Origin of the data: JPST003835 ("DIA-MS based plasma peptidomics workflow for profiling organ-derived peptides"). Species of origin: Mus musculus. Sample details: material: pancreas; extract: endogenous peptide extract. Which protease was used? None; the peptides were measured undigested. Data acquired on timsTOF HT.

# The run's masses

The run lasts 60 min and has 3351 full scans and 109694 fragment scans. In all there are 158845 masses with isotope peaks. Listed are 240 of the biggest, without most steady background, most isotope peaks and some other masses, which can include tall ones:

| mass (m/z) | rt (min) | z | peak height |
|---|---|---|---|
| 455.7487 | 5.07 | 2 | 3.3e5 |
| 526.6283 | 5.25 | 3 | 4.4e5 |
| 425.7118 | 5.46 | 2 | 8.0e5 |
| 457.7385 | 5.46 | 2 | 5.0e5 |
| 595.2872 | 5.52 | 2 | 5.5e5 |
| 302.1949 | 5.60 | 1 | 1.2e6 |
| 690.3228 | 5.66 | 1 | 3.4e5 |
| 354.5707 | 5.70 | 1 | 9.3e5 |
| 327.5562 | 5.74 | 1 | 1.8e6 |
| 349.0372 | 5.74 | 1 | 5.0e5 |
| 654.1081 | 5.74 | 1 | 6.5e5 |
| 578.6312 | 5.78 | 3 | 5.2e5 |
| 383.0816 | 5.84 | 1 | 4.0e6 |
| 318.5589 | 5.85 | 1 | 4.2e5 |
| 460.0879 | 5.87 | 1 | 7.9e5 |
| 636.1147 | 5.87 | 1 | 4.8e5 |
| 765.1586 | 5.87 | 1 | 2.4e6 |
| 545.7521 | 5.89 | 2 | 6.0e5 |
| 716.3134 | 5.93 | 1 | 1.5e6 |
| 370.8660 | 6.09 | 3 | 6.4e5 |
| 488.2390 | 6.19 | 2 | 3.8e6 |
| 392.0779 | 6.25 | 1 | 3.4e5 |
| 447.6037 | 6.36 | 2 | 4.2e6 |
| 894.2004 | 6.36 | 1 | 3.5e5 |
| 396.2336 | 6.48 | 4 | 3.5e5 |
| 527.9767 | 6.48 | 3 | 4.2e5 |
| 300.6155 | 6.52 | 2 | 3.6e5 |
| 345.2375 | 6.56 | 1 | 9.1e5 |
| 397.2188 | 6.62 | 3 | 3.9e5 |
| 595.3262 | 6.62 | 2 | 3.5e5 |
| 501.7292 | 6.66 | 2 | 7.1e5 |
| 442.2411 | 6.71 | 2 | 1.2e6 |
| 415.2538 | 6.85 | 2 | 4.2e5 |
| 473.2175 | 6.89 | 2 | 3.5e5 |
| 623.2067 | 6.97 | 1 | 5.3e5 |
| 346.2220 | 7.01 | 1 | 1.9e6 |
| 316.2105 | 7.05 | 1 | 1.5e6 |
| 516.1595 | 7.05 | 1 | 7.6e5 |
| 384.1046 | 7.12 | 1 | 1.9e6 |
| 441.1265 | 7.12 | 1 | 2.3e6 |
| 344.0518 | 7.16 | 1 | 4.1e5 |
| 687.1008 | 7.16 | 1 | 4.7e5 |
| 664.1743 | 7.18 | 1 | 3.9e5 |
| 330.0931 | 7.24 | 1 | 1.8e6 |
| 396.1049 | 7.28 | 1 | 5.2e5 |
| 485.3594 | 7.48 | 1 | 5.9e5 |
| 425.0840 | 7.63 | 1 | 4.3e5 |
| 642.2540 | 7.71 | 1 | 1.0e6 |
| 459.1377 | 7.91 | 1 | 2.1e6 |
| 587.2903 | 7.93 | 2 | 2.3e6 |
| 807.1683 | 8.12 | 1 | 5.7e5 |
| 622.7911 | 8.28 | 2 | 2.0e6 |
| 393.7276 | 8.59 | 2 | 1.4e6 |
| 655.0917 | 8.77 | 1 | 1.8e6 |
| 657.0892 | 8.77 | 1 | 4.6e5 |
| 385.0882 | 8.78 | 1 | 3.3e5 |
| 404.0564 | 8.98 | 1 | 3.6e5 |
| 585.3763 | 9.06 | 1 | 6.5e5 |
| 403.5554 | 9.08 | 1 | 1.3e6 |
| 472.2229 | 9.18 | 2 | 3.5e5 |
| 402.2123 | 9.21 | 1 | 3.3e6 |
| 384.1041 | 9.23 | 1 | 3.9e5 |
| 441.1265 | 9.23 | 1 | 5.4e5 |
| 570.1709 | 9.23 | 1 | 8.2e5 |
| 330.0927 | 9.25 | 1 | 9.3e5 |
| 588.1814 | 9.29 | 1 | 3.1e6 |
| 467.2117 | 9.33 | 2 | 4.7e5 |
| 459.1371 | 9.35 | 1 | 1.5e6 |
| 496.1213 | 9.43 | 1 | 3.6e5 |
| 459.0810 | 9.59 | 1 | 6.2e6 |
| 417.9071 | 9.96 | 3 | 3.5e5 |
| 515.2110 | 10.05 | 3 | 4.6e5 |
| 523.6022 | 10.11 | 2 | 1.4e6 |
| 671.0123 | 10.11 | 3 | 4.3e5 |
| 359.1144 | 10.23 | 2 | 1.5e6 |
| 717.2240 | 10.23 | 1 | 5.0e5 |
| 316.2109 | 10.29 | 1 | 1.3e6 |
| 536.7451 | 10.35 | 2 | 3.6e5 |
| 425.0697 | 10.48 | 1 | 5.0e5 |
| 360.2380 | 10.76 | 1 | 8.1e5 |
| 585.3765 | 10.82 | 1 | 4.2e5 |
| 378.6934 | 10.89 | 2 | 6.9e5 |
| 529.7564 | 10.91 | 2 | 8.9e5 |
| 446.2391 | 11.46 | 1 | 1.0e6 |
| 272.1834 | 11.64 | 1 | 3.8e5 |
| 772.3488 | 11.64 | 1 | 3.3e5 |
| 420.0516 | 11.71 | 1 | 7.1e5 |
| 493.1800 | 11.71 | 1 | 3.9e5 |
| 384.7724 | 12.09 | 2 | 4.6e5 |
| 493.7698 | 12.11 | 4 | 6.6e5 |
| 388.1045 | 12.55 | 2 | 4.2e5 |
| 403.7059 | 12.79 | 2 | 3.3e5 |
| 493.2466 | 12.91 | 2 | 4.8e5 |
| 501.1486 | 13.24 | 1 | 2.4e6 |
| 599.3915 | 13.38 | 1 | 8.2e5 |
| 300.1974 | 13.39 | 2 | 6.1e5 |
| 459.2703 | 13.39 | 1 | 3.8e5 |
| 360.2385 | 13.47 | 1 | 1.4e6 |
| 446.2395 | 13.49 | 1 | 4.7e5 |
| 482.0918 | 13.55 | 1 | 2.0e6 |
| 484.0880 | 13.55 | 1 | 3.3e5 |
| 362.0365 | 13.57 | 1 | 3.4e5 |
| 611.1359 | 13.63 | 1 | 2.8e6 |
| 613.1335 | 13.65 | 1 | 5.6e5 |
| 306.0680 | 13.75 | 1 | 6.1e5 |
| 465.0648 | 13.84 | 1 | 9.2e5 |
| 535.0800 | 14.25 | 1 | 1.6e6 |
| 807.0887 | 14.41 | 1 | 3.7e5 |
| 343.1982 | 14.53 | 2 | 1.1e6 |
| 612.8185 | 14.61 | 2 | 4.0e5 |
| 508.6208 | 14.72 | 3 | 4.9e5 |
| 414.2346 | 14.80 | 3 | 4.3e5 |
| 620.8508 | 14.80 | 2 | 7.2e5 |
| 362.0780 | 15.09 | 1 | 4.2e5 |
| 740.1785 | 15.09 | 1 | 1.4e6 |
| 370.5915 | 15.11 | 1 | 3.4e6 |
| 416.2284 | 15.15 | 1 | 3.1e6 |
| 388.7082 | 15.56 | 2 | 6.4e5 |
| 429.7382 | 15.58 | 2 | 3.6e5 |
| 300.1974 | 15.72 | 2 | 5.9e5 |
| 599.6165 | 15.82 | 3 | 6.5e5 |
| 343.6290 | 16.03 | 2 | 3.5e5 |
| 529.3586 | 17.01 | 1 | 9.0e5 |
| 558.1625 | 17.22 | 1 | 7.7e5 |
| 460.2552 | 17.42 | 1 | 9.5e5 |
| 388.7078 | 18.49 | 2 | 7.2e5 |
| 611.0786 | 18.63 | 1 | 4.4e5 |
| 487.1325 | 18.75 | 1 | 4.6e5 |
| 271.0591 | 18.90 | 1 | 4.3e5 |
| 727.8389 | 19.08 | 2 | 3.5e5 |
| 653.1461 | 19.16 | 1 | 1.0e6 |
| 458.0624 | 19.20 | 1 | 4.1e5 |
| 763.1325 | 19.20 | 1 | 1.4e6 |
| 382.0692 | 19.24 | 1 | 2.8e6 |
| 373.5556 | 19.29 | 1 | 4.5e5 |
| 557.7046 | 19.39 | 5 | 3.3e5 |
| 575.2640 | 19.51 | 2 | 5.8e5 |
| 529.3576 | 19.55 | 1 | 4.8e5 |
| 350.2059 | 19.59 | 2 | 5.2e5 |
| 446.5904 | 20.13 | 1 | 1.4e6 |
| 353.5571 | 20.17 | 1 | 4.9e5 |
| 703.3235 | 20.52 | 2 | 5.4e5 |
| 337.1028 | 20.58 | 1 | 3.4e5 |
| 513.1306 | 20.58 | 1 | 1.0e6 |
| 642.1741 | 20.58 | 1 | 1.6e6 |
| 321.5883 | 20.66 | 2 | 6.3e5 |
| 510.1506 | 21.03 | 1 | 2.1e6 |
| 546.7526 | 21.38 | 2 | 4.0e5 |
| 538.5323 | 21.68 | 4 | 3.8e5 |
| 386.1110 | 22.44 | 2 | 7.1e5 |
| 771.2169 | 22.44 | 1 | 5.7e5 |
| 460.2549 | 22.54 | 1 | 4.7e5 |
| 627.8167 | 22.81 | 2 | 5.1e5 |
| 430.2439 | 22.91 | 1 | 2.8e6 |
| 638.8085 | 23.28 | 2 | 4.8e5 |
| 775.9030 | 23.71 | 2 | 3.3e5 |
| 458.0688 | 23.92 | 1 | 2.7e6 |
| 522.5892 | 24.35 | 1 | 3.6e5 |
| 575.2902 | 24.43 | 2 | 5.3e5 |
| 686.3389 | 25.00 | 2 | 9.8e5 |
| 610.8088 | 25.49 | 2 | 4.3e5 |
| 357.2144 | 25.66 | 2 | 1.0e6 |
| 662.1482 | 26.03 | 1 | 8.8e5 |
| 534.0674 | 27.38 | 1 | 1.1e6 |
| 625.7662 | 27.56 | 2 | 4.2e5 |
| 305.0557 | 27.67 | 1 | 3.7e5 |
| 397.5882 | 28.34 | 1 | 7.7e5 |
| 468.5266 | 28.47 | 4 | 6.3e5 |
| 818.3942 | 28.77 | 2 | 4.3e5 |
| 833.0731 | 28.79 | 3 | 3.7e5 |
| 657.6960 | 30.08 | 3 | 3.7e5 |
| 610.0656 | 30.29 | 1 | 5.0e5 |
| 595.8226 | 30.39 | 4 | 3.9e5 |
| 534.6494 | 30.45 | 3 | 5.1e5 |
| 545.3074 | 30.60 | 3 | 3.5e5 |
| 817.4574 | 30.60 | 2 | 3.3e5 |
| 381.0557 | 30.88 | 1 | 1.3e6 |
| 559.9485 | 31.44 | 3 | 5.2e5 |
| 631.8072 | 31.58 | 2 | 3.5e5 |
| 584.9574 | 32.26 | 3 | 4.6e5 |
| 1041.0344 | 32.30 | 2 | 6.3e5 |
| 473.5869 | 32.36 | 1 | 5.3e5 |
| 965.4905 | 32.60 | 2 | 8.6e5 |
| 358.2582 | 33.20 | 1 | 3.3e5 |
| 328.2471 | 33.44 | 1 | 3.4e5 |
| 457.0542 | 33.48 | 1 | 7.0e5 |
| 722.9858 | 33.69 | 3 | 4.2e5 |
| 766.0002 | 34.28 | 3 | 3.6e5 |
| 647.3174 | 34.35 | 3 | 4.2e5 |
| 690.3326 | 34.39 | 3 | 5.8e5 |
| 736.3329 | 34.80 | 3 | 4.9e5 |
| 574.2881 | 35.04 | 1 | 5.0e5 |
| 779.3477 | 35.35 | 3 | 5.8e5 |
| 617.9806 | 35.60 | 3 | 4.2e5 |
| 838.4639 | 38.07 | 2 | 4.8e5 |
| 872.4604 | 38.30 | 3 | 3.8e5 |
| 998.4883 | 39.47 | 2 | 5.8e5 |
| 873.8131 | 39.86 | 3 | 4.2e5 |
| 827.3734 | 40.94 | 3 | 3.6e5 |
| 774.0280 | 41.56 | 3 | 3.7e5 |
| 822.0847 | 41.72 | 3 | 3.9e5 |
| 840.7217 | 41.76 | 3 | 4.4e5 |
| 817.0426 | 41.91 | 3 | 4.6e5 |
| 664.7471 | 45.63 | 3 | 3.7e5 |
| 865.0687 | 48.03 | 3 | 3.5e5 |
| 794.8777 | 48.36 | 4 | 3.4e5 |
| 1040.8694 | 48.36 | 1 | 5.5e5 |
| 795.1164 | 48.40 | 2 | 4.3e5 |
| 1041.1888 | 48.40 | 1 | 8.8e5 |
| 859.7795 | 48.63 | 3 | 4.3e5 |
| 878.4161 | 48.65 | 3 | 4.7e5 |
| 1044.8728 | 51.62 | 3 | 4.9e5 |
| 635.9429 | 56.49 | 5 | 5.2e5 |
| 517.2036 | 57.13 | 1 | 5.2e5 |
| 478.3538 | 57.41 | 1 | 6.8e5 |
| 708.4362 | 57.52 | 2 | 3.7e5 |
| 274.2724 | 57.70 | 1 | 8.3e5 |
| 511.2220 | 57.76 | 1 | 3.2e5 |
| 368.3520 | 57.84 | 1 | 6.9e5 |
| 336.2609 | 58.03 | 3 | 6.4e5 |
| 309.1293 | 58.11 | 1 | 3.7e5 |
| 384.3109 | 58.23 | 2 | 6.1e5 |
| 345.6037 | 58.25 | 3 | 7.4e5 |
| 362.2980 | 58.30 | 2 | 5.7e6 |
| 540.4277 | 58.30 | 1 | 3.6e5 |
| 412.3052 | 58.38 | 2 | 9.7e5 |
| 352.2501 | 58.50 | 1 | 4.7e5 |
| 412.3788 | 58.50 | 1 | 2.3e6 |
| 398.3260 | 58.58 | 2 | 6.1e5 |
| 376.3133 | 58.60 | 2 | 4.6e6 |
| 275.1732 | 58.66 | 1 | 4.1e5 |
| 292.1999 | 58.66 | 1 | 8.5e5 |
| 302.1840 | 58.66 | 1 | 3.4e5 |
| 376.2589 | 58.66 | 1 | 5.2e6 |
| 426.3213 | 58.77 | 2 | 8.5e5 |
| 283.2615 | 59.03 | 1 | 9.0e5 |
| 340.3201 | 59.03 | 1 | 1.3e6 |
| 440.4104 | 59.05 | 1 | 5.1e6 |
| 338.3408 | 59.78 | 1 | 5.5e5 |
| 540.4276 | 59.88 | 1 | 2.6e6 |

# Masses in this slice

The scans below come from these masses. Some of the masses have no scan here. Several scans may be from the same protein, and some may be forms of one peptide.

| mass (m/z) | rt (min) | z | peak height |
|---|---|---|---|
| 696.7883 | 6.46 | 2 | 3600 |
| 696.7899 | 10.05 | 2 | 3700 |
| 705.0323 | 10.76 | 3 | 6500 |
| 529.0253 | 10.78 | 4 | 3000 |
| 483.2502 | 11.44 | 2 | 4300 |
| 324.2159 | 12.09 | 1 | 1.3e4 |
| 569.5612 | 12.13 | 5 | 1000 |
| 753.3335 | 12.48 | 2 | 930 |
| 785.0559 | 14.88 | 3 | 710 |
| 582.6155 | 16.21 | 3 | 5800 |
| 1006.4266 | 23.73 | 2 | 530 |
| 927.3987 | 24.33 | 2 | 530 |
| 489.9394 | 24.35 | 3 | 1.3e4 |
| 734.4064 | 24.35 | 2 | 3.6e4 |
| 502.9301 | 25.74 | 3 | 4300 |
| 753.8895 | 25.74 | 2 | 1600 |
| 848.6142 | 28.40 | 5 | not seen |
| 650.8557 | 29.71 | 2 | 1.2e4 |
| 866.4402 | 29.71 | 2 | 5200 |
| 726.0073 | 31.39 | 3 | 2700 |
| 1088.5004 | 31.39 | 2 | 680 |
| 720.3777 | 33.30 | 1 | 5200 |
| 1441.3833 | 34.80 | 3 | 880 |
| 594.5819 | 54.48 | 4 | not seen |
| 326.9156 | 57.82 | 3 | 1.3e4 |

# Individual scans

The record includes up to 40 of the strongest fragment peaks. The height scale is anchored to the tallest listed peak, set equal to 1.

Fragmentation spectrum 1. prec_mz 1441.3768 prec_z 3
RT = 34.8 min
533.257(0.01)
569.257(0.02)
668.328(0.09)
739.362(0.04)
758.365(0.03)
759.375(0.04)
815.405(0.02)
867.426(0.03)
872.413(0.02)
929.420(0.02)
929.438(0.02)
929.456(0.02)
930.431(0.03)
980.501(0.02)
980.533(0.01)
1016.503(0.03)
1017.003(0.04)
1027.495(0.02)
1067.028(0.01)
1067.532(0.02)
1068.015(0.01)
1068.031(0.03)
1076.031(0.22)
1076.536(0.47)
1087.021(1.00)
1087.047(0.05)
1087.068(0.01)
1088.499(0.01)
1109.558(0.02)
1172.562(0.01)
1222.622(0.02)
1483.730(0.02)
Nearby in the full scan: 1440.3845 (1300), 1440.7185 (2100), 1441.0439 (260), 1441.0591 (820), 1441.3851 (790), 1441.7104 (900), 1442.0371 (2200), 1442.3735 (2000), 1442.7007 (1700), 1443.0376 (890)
Peaks accounted for: no assignments
Ranked matches: unidentified

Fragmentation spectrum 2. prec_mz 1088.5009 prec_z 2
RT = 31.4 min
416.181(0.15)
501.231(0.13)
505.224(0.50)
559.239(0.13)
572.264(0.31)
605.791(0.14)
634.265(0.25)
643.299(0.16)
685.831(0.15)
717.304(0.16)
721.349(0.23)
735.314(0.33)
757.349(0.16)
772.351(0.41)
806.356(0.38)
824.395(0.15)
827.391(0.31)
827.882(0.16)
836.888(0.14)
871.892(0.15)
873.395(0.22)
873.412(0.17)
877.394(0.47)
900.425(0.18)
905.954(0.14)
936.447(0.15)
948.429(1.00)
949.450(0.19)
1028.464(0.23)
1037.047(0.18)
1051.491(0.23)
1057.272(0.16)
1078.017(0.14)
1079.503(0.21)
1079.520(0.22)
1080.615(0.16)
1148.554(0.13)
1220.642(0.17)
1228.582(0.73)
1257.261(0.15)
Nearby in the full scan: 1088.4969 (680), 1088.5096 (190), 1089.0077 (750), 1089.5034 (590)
Peaks accounted for:
- y11, 948.429
- b12, 1228.582
- y6, 505.224
- y10, 877.394
- y9, 806.356
- y8, 735.314
- b17-H2O(2+), 827.391
- y7, 634.265
- b10, 1028.464
- b15(2+), 721.349
- prec-H2O(2+), 1079.503
- b19(2+), 900.425
- b17-NH3(2+), 827.882
- y8-H2O, 717.304
- b7, 757.349
- y5-H2O, 416.181
- b14(2+), 685.831
- b12-H2O(2+), 605.791
- y13, 1148.554
Ranked matches:
#1 (ac)-SAEREAAEAATVAAATEAGAETG, 90%
Source protein: Synaptic vesicle membrane protein VAT-1 homolog (Vat1, Q62465)

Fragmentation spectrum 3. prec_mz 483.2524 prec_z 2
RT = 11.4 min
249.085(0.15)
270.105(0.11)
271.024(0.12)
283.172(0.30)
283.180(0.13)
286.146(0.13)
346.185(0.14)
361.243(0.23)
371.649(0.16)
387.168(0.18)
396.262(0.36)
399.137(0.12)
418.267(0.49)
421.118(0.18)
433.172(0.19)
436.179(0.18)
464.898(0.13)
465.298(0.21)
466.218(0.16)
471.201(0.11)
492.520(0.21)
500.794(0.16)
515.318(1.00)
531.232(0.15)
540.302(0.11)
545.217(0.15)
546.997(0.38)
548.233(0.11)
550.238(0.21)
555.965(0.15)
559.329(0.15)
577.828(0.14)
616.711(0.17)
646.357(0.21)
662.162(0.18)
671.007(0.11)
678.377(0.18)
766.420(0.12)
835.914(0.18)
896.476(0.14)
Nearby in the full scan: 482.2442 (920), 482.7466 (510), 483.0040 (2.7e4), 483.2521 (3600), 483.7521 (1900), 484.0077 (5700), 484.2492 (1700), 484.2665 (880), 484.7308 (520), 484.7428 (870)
Peaks accounted for:
- y5, 515.318
- y4, 418.267
- internal PGKI, 396.262
- y3, 361.243
- b4-H2O, 433.172
- y6, 678.377
- b5, 548.233
- b3-H2O, 270.105
Ranked matches:
#1 EASYPGKIT, 95%
Source protein: Trypsin-4 (Try4, Q9R0T7) (or a close relative)

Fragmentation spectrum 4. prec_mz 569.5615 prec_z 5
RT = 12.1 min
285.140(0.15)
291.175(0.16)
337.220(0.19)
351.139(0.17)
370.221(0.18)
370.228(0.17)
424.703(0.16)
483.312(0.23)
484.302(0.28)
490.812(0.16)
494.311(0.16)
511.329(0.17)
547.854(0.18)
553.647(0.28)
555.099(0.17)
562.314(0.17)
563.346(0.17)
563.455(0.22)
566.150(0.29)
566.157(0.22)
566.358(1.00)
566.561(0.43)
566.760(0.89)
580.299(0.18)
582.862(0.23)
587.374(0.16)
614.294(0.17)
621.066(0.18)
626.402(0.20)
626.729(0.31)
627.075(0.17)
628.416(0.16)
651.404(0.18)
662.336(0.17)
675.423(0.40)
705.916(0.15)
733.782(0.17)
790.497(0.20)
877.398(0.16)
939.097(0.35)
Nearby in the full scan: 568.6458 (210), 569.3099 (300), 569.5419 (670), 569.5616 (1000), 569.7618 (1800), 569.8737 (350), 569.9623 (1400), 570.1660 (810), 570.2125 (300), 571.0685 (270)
Peaks accounted for: no assignments
Ranked matches: unidentified

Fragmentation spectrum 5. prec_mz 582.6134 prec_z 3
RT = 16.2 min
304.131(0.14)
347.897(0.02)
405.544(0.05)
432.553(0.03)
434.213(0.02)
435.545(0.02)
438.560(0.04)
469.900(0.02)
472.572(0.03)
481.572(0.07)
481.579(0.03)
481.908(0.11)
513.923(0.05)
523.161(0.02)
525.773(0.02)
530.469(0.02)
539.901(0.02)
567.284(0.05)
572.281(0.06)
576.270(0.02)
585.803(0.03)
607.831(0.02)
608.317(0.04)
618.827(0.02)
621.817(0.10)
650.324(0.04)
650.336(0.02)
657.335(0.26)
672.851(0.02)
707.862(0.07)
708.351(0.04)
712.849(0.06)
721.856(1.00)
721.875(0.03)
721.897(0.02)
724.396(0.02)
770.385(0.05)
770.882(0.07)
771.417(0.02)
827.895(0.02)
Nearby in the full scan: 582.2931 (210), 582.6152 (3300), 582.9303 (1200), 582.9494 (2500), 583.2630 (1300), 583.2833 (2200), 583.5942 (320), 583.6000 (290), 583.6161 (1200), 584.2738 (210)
Peaks accounted for:
- b12(2+), 721.856
- b11(2+), 657.335
- y3, 304.131
- b10(2+), 621.817
- b13(2+) iso1, 770.882
- y12(2+), 707.862
- b9(2+), 572.281
- b12-H2O(2+), 712.849
- b13(2+), 770.385
Ranked matches:
#1 (ac)-TTSQKHRDFVAEPMG, 90%
Source protein: Barrier-to-autointegration factor (Banf1, O54962)

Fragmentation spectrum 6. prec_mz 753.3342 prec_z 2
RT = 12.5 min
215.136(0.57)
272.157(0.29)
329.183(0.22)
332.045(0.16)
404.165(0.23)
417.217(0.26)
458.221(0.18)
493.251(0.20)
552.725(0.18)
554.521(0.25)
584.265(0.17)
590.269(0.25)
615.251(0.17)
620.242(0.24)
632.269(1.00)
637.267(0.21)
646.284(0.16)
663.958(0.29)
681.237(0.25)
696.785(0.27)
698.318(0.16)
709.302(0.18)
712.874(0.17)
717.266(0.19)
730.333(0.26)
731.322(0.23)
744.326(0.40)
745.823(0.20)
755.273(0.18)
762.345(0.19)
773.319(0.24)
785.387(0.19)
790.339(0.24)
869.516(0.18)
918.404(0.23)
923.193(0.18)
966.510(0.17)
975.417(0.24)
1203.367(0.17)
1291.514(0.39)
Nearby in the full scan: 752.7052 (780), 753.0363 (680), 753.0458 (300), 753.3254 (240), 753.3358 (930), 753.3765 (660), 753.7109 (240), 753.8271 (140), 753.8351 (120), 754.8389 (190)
Peaks accounted for:
- y14(2+), 632.269
- y2, 215.136
- prec-H2O(2+), 744.326
- b14, 1291.514
- y3, 272.157
- y15(2+), 696.785
- b8-NH3, 773.319
- b8, 790.339
- b10, 975.417
- b9, 918.404
- y4, 329.183
- b14-H2O(2+), 637.267
- a8, 762.345
- y8-H2O, 698.318
Ranked matches:
#1 LEGGKDSCQGDSGGPV, 99%
Source protein: Trypsin-4 (Try4, Q9R0T7) (or a close relative)

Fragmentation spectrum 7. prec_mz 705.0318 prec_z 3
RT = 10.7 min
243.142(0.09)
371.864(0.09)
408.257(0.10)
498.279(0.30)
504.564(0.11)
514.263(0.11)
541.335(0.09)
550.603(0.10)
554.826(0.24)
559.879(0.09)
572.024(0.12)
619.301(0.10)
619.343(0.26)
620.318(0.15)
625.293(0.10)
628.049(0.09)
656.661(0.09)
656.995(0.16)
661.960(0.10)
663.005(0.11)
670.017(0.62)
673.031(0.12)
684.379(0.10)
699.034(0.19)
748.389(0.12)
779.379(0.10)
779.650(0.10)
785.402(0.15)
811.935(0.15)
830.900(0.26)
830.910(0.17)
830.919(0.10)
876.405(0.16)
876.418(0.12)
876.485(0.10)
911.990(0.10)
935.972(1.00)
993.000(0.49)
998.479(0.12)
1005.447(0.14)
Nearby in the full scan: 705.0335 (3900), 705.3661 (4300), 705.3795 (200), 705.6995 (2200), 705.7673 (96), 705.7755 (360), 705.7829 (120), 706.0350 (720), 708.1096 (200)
Peaks accounted for:
- y17(2+), 935.972
- y18(2+), 993.000
- b9(2+), 498.279
- y15(2+), 830.900
- b11(2+), 619.343
- b10(2+), 554.826
- prec-H2O(3+), 699.034
- y8, 876.405
- b14(2+), 811.935
- y9, 1005.447
- internal QEKQ, 514.263
- b8-H2O, 876.485
- y6, 619.301
- b2, 243.142
Ranked matches:
#1 KNPLPSKETIEQEKQAGES, 90%
Source protein: Thymosin beta-4 (Tmsb4x, P20065)

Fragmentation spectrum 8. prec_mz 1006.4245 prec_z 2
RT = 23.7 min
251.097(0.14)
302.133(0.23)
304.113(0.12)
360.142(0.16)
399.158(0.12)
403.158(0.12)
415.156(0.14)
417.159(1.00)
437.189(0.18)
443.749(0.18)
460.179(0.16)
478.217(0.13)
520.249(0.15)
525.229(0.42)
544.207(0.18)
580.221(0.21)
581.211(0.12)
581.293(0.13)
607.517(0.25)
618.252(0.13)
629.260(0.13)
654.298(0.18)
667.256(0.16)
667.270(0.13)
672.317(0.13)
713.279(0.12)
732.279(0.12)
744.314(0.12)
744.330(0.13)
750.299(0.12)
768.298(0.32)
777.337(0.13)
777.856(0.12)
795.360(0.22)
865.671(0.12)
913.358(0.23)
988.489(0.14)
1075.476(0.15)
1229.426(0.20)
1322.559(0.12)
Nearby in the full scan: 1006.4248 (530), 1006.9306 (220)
Peaks accounted for:
- b4, 417.159
- y5, 525.229
- b7, 768.298
- b3, 302.133
- b8-H2O, 913.358
- y8, 795.360
- b5, 580.221
- b6, 667.256
- internal STD, 304.113
Ranked matches:
#1 (ac)-ASTDYSTYSQAAAQQGYSA, 90%
Source protein: RNA-binding protein EWS (Ewsr1, Q61545)

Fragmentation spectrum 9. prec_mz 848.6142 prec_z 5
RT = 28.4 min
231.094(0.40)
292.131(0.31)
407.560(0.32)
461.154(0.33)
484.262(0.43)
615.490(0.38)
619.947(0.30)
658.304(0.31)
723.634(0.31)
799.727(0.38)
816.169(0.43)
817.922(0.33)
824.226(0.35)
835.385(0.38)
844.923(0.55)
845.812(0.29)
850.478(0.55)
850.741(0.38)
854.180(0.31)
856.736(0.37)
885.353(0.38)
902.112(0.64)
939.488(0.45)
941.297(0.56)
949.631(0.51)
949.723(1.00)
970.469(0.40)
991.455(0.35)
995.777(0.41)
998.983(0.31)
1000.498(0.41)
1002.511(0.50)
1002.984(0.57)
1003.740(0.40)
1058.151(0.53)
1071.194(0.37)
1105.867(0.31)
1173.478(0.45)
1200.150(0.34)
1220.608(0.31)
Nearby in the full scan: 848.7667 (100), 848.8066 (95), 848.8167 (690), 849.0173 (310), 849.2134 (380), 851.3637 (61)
Peaks accounted for: no assignments
Ranked matches: no peptide assigned

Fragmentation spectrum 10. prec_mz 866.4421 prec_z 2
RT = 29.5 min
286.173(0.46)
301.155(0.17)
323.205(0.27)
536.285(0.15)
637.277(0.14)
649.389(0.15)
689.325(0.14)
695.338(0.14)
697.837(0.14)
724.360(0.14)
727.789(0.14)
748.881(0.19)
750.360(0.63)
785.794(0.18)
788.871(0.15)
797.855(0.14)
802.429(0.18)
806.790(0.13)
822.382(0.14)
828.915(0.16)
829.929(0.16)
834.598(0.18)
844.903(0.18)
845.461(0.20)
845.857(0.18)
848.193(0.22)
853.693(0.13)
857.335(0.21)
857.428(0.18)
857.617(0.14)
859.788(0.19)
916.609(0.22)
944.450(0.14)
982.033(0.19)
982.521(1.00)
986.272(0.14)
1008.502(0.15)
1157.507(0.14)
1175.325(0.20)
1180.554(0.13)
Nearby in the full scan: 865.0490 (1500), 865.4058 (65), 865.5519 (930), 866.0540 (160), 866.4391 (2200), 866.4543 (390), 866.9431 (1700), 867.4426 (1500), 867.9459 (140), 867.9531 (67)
Peaks accounted for:
- y10, 982.521
- b6, 750.360
- y3, 286.173
- internal PPK, 323.205
- prec-H2O(2+), 857.428
- b15(2+), 828.915
- b8, 944.450
- b5, 637.277
Ranked matches:
#1 (ac)-SHPSWLPPKSTGEPLG, 90%
Source protein: Lipoma-preferred partner homolog (Lpp, Q8BFW7)

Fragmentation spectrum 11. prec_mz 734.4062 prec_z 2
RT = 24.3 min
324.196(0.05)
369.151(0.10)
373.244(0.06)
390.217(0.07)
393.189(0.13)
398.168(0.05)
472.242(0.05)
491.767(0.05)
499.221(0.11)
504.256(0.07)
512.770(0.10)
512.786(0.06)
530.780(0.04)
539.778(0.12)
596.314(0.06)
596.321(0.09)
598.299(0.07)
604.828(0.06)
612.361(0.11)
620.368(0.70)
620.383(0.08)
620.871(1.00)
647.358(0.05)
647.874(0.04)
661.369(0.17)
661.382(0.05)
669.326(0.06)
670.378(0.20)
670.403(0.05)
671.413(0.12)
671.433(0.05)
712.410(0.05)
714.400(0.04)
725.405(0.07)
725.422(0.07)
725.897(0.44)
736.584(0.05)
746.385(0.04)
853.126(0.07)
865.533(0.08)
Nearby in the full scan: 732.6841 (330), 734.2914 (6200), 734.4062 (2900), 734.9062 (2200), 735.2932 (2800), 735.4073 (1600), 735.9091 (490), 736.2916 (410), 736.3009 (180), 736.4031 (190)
Peaks accounted for:
- y12(2+) iso1, 620.871
- y12(2+), 620.368
- prec-NH3(2+), 725.897
- b13(2+), 661.369
- y6, 671.413
- b11-NH3(2+), 539.778
- b5, 499.221
- b10(2+), 512.770
- prec-H2O(2+), 725.405
- b10-NH3(2+), 504.256
- b6, 598.299
- y3, 373.244
- b12-NH3(2+), 596.314
- b12(2+), 604.828
- b7, 669.326
Ranked matches:
#1 (ac)-ADGGRVAQARALLQ, 99%
Source protein: D-aminoacyl-tRNA deacylase 2 (Dtd2, Q8BHA3)

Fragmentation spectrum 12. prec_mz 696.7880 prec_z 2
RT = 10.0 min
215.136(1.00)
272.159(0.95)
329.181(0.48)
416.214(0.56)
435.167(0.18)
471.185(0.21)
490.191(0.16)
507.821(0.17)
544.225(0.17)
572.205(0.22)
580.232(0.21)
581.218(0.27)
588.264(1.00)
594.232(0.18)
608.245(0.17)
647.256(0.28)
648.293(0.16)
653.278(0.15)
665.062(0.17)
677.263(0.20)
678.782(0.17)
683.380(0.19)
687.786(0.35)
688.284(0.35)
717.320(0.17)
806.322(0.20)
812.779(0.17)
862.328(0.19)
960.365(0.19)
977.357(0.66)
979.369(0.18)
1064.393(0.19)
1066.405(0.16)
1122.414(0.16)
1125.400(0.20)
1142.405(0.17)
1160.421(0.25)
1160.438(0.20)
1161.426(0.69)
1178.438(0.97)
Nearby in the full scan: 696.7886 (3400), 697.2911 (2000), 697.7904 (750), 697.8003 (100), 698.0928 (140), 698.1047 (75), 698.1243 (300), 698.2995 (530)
Against scan 6, this peptide measures about 113.09 Da lighter. The peaks in common include that scan's y2, y3 and y4. Shifted by that mass: scan 6's b10 to 862.328 (b9 here), b14 to 1178.438 (b13 here).
Peaks accounted for:
- y2, 215.136
- y7, 588.264
- b13, 1178.438
- y3, 272.159
- b13-NH3, 1161.426
- b10, 977.357
- y5, 416.214
- y4, 329.181
- prec-NH3(2+), 688.284
- prec-H2O(2+), 687.786
- b13-NH3(2+), 581.218
- b13-H2O, 1160.421
- b7, 677.263
- b9, 862.328
- b11, 1064.393
Ranked matches:
#1 EGGKDSCQGDSGGPV, 99%
Source protein: Trypsin-4 (Try4, Q9R0T7) (or a close relative)

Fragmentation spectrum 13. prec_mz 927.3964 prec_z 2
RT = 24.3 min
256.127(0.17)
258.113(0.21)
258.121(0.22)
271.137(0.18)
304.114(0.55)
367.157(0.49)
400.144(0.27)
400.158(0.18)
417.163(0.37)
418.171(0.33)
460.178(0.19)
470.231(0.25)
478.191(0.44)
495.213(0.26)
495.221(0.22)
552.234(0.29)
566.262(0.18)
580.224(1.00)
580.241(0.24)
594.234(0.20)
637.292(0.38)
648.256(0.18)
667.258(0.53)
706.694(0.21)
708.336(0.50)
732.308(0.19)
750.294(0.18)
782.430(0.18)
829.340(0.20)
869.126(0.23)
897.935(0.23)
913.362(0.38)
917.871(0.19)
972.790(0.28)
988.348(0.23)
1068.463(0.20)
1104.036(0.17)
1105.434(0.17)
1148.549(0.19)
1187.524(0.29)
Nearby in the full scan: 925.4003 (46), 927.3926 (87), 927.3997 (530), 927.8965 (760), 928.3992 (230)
Relative to scan 8, this peptide measures about 158.06 Da lighter. The peaks in common include scan 8's b4, b5 and b6. Moved by the same mass: that scan's y8 to 637.292 (y6 here).
Peaks accounted for:
- b5, 580.224
- internal STD, 304.114
- b6, 667.258
- y7, 708.336
- y3, 367.157
- y4-NH3, 478.191
- y6, 637.292
- b8-H2O, 913.362
- b4, 417.163
- y11, 1187.524
- a5, 552.234
- y4, 495.221
- y10-H2O, 1068.463
- y5, 566.262
- b7-H2O, 750.294
Ranked matches:
#1 (ac)-ASTDYSTYSQAAAQQGY, 99%
Source protein: RNA-binding protein EWS (Ewsr1, Q61545)

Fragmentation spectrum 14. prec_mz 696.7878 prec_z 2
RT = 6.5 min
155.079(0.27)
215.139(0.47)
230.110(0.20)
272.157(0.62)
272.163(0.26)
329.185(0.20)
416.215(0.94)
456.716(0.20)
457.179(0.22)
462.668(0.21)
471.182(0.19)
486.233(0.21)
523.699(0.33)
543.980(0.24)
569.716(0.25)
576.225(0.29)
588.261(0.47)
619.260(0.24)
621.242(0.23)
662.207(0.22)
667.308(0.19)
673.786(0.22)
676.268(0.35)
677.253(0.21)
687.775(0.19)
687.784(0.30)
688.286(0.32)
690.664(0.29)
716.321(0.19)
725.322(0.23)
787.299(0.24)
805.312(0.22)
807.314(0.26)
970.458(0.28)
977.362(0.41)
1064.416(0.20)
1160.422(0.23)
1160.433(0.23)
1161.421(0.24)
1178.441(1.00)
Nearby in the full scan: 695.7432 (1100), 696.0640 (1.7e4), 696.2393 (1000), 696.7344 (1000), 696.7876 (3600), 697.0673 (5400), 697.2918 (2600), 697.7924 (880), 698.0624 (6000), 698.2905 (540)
The same precursor as scan 12, but 4 min earlier. Shared peaks include that scan's b7, b10, b13, y2, y3, y4, y5 and y7.
Peaks accounted for:
- b13, 1178.441
- y5, 416.215
- y7, 588.261
- y2, 215.139
- b10, 977.362
- b11-H2O(2+), 523.699
- prec-NH3(2+), 688.286
- prec-H2O(2+), 687.784
- y3, 272.163
- b13-NH3, 1161.421
- b8-H2O, 787.299
- b13-H2O, 1160.422
- b8, 805.312
- b7, 677.253
- y4, 329.185
- y8, 716.321
Ranked matches:
#1 EGGKDSCQGDSGGPV, 90%
Source protein: Trypsin-4 (Try4, Q9R0T7) (or a close relative)

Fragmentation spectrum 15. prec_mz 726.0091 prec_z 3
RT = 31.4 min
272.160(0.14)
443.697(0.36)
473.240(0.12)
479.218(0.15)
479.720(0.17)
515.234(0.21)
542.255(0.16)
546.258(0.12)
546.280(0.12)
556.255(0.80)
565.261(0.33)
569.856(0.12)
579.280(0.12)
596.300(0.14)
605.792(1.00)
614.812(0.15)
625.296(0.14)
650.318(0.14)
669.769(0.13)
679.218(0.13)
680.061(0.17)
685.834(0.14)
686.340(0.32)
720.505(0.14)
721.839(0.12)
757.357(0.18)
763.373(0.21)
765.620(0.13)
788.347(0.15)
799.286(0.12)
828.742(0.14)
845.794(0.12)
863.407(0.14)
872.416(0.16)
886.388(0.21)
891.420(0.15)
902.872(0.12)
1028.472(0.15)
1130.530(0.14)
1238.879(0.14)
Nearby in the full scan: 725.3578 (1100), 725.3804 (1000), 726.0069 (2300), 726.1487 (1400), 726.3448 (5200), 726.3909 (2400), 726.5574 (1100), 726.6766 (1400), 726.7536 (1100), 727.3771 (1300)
The same neutral mass as scan 2, in a different charge state and at about the same time. Shared peaks include that scan's b7, b10 and b14(2+).
Peaks accounted for:
- b12-H2O(2+), 605.792
- b11-H2O(2+), 556.255
- b8(2+), 443.697
- b11(2+), 565.261
- b16-NH3(2+), 763.373
- b8, 886.388
- b7, 757.357
- b9(2+) iso1, 479.720
- b19-H2O(2+), 891.420
- b10, 1028.472
- b9(2+), 479.218
- y9-H2O, 788.347
- b14(2+), 685.834
- internal ATV, 272.160
- y13-H2O, 1130.530
- b13(2+), 650.318
- b18-NH3(2+), 863.407
Ranked matches:
#1 (ac)-SAEREAAEAATVAAATEAGAETG, 90%
Source protein: Synaptic vesicle membrane protein VAT-1 homolog (Vat1, Q62465)

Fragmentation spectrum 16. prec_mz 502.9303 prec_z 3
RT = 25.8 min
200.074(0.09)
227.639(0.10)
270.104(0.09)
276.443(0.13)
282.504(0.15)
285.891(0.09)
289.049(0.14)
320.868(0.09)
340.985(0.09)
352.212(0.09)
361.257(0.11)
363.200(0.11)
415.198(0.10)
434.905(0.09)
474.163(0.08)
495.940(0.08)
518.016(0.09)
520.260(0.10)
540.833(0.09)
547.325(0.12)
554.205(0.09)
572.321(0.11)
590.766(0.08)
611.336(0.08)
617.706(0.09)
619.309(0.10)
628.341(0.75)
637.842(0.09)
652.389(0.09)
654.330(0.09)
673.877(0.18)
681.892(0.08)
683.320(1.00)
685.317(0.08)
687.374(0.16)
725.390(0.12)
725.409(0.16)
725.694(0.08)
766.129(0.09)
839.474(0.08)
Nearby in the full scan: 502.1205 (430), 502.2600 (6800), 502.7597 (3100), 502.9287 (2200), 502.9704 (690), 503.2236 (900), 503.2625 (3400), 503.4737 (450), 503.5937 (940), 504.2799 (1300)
Peaks accounted for:
- y5, 683.320
- b6, 628.341
- b12(2+), 687.374
- b7, 725.390
- b10(2+), 572.321
- b7(2+), 363.200
- y4, 520.260
- b11(2+), 637.842
Ranked matches:
#1 SLRVGDPVYRMVD, 99%
Source protein: Mitochondrial amidoxime reducing component 2 (Mtarc2, Q922Q1)

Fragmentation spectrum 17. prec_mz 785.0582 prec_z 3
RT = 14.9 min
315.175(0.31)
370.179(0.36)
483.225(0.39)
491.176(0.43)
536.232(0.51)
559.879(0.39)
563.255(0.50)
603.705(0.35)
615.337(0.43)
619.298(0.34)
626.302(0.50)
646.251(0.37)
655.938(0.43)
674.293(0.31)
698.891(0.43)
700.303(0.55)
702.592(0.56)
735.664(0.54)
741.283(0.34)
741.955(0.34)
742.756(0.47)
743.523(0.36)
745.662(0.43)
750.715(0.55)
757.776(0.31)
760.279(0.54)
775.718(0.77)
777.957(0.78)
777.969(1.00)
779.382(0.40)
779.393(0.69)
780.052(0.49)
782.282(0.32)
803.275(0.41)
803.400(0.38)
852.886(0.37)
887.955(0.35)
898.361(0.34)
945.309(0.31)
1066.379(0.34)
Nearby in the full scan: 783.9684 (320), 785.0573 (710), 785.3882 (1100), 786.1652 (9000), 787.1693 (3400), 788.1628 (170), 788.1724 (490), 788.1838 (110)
Peaks accounted for:
- b5-NH3, 563.255
- prec-NH3(3+), 779.382
- b4, 483.225
- b14(2+), 803.400
- y6, 619.298
Ranked matches:
#1 (pyro)-QEKNPLPSKETIEQEKQAGES, 60%
#2 something else, 40%
Source protein: Thymosin beta-4 (Tmsb4x, P20065), if the peptide is right

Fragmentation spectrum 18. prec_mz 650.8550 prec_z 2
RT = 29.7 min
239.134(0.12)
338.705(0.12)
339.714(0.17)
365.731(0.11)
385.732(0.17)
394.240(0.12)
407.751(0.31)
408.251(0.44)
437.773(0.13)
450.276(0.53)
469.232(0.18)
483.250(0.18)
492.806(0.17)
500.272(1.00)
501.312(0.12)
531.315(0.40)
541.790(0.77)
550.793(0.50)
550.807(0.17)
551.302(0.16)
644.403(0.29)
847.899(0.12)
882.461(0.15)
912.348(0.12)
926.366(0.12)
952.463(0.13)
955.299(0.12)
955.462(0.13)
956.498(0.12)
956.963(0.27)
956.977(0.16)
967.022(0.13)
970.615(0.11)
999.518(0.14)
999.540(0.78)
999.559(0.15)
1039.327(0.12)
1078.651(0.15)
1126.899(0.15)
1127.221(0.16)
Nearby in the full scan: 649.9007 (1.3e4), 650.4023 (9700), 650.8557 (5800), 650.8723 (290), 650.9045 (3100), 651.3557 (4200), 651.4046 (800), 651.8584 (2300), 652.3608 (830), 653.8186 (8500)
Peaks accounted for:
- y9(2+), 500.272
- y9, 999.540
- y10-H2O(2+), 541.790
- y10(2+), 550.793
- y5, 531.315
- y6, 644.403
- internal PEEL, 469.232
Ranked matches:
#1 ISTPEELGLDKV, 90%
Source protein: Cytochrome c oxidase subunit 5A, mitochondrial (Cox5a, P12787)

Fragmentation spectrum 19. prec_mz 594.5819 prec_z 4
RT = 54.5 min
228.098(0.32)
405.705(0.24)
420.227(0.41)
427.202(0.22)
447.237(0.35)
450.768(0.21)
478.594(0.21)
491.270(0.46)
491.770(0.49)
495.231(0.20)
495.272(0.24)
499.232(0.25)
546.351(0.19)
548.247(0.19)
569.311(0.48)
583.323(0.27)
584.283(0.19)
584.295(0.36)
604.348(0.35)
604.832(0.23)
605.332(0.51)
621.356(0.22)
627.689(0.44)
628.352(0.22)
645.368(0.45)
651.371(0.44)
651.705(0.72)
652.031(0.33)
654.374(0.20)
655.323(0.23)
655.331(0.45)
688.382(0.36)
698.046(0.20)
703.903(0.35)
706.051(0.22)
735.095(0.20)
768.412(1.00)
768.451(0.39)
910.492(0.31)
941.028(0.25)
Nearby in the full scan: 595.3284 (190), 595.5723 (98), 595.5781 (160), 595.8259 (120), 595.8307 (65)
Peaks accounted for: no assignments
Ranked matches: not identified

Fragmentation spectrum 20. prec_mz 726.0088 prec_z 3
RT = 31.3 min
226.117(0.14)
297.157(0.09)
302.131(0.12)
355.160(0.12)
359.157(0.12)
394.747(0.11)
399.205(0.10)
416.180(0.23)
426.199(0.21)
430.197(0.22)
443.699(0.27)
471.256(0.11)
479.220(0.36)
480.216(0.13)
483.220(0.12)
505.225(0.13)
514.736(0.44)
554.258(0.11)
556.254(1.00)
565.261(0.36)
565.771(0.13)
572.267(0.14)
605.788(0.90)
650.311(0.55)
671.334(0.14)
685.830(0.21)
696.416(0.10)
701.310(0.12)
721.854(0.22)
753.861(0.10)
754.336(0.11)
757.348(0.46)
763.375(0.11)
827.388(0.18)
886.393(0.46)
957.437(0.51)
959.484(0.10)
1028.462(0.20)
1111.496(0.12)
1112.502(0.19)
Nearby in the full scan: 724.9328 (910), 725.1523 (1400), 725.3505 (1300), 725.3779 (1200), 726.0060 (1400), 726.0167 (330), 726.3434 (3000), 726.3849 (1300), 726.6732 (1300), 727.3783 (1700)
The same precursor as scan 15 and at about the same time. Shared peaks include that scan's b7, b8, b8(2+), b9(2+), b10, b11(2+), b13(2+) and b14(2+).
Peaks accounted for:
- b11-H2O(2+), 556.254
- b12-H2O(2+), 605.788
- b13(2+), 650.311
- b9, 957.437
- b7, 757.348
- b8, 886.393
- b10(2+), 514.736
- b9(2+), 479.220
- b11(2+), 565.261
- b8(2+), 443.699
- y5-H2O, 416.180
- b14(2+), 685.830
- b10, 1028.462
- b17-H2O(2+), 827.388
- y6, 505.225
- a3, 302.131
- b11-H2O, 1111.496
- y4-H2O, 359.157
Ranked matches:
#1 (ac)-SAEREAAEAATVAAATEAGAETG, 90%
Source protein: Synaptic vesicle membrane protein VAT-1 homolog (Vat1, Q62465)

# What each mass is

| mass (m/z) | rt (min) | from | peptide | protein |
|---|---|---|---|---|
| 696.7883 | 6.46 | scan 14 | EGGKDSCQGDSGGPV | Try4 (or a close relative) |
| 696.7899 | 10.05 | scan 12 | EGGKDSCQGDSGGPV | Try4 (or a close relative) |
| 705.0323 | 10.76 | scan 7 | KNPLPSKETIEQEKQAGES | Tmsb4x |
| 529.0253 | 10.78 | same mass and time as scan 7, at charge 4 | KNPLPSKETIEQEKQAGES | Tmsb4x |
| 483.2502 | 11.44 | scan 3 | EASYPGKIT | Try4 (or a close relative) |
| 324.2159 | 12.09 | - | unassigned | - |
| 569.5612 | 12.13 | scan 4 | unassigned | - |
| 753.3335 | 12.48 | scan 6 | LEGGKDSCQGDSGGPV | Try4 (or a close relative) |
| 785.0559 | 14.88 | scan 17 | (pyro)-QEKNPLPSKETIEQEKQAGES (uncertain) | Tmsb4x, if the peptide is right |
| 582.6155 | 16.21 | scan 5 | (ac)-TTSQKHRDFVAEPMG | Banf1 |
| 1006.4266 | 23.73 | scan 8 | (ac)-ASTDYSTYSQAAAQQGYSA | Ewsr1 |
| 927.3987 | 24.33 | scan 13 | (ac)-ASTDYSTYSQAAAQQGY | Ewsr1 |
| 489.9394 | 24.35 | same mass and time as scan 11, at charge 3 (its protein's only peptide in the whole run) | (ac)-ADGGRVAQARALLQ | Dtd2 (rests on one peptide) |
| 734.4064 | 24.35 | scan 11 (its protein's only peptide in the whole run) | (ac)-ADGGRVAQARALLQ | Dtd2 (rests on one peptide) |
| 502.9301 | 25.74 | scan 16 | SLRVGDPVYRMVD | Mtarc2 |
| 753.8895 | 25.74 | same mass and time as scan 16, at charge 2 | SLRVGDPVYRMVD | Mtarc2 |
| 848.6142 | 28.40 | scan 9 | unassigned | - |
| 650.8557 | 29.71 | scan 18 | ISTPEELGLDKV | Cox5a |
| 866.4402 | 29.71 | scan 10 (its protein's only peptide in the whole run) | (ac)-SHPSWLPPKSTGEPLG | Lpp (rests on one peptide) |
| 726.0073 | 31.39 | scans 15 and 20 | (ac)-SAEREAAEAATVAAATEAGAETG | Vat1 |
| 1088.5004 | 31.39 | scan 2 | (ac)-SAEREAAEAATVAAATEAGAETG | Vat1 |
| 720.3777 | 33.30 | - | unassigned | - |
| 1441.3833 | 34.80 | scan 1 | unassigned | - |
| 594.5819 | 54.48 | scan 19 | unassigned | - |
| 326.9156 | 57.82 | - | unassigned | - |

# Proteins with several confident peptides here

- Scans 3, 6, 12 and 14: 3 peptides of Trypsin-4 (Try4, Q9R0T7). These scans cover residues 172-180 and 189-204 of its 246 residues. Each could also come from a close relative.
- Scans 8 and 13: 2 peptides of RNA-binding protein EWS (Ewsr1, Q61545). These scans cover residues 2-20 of its 655 residues.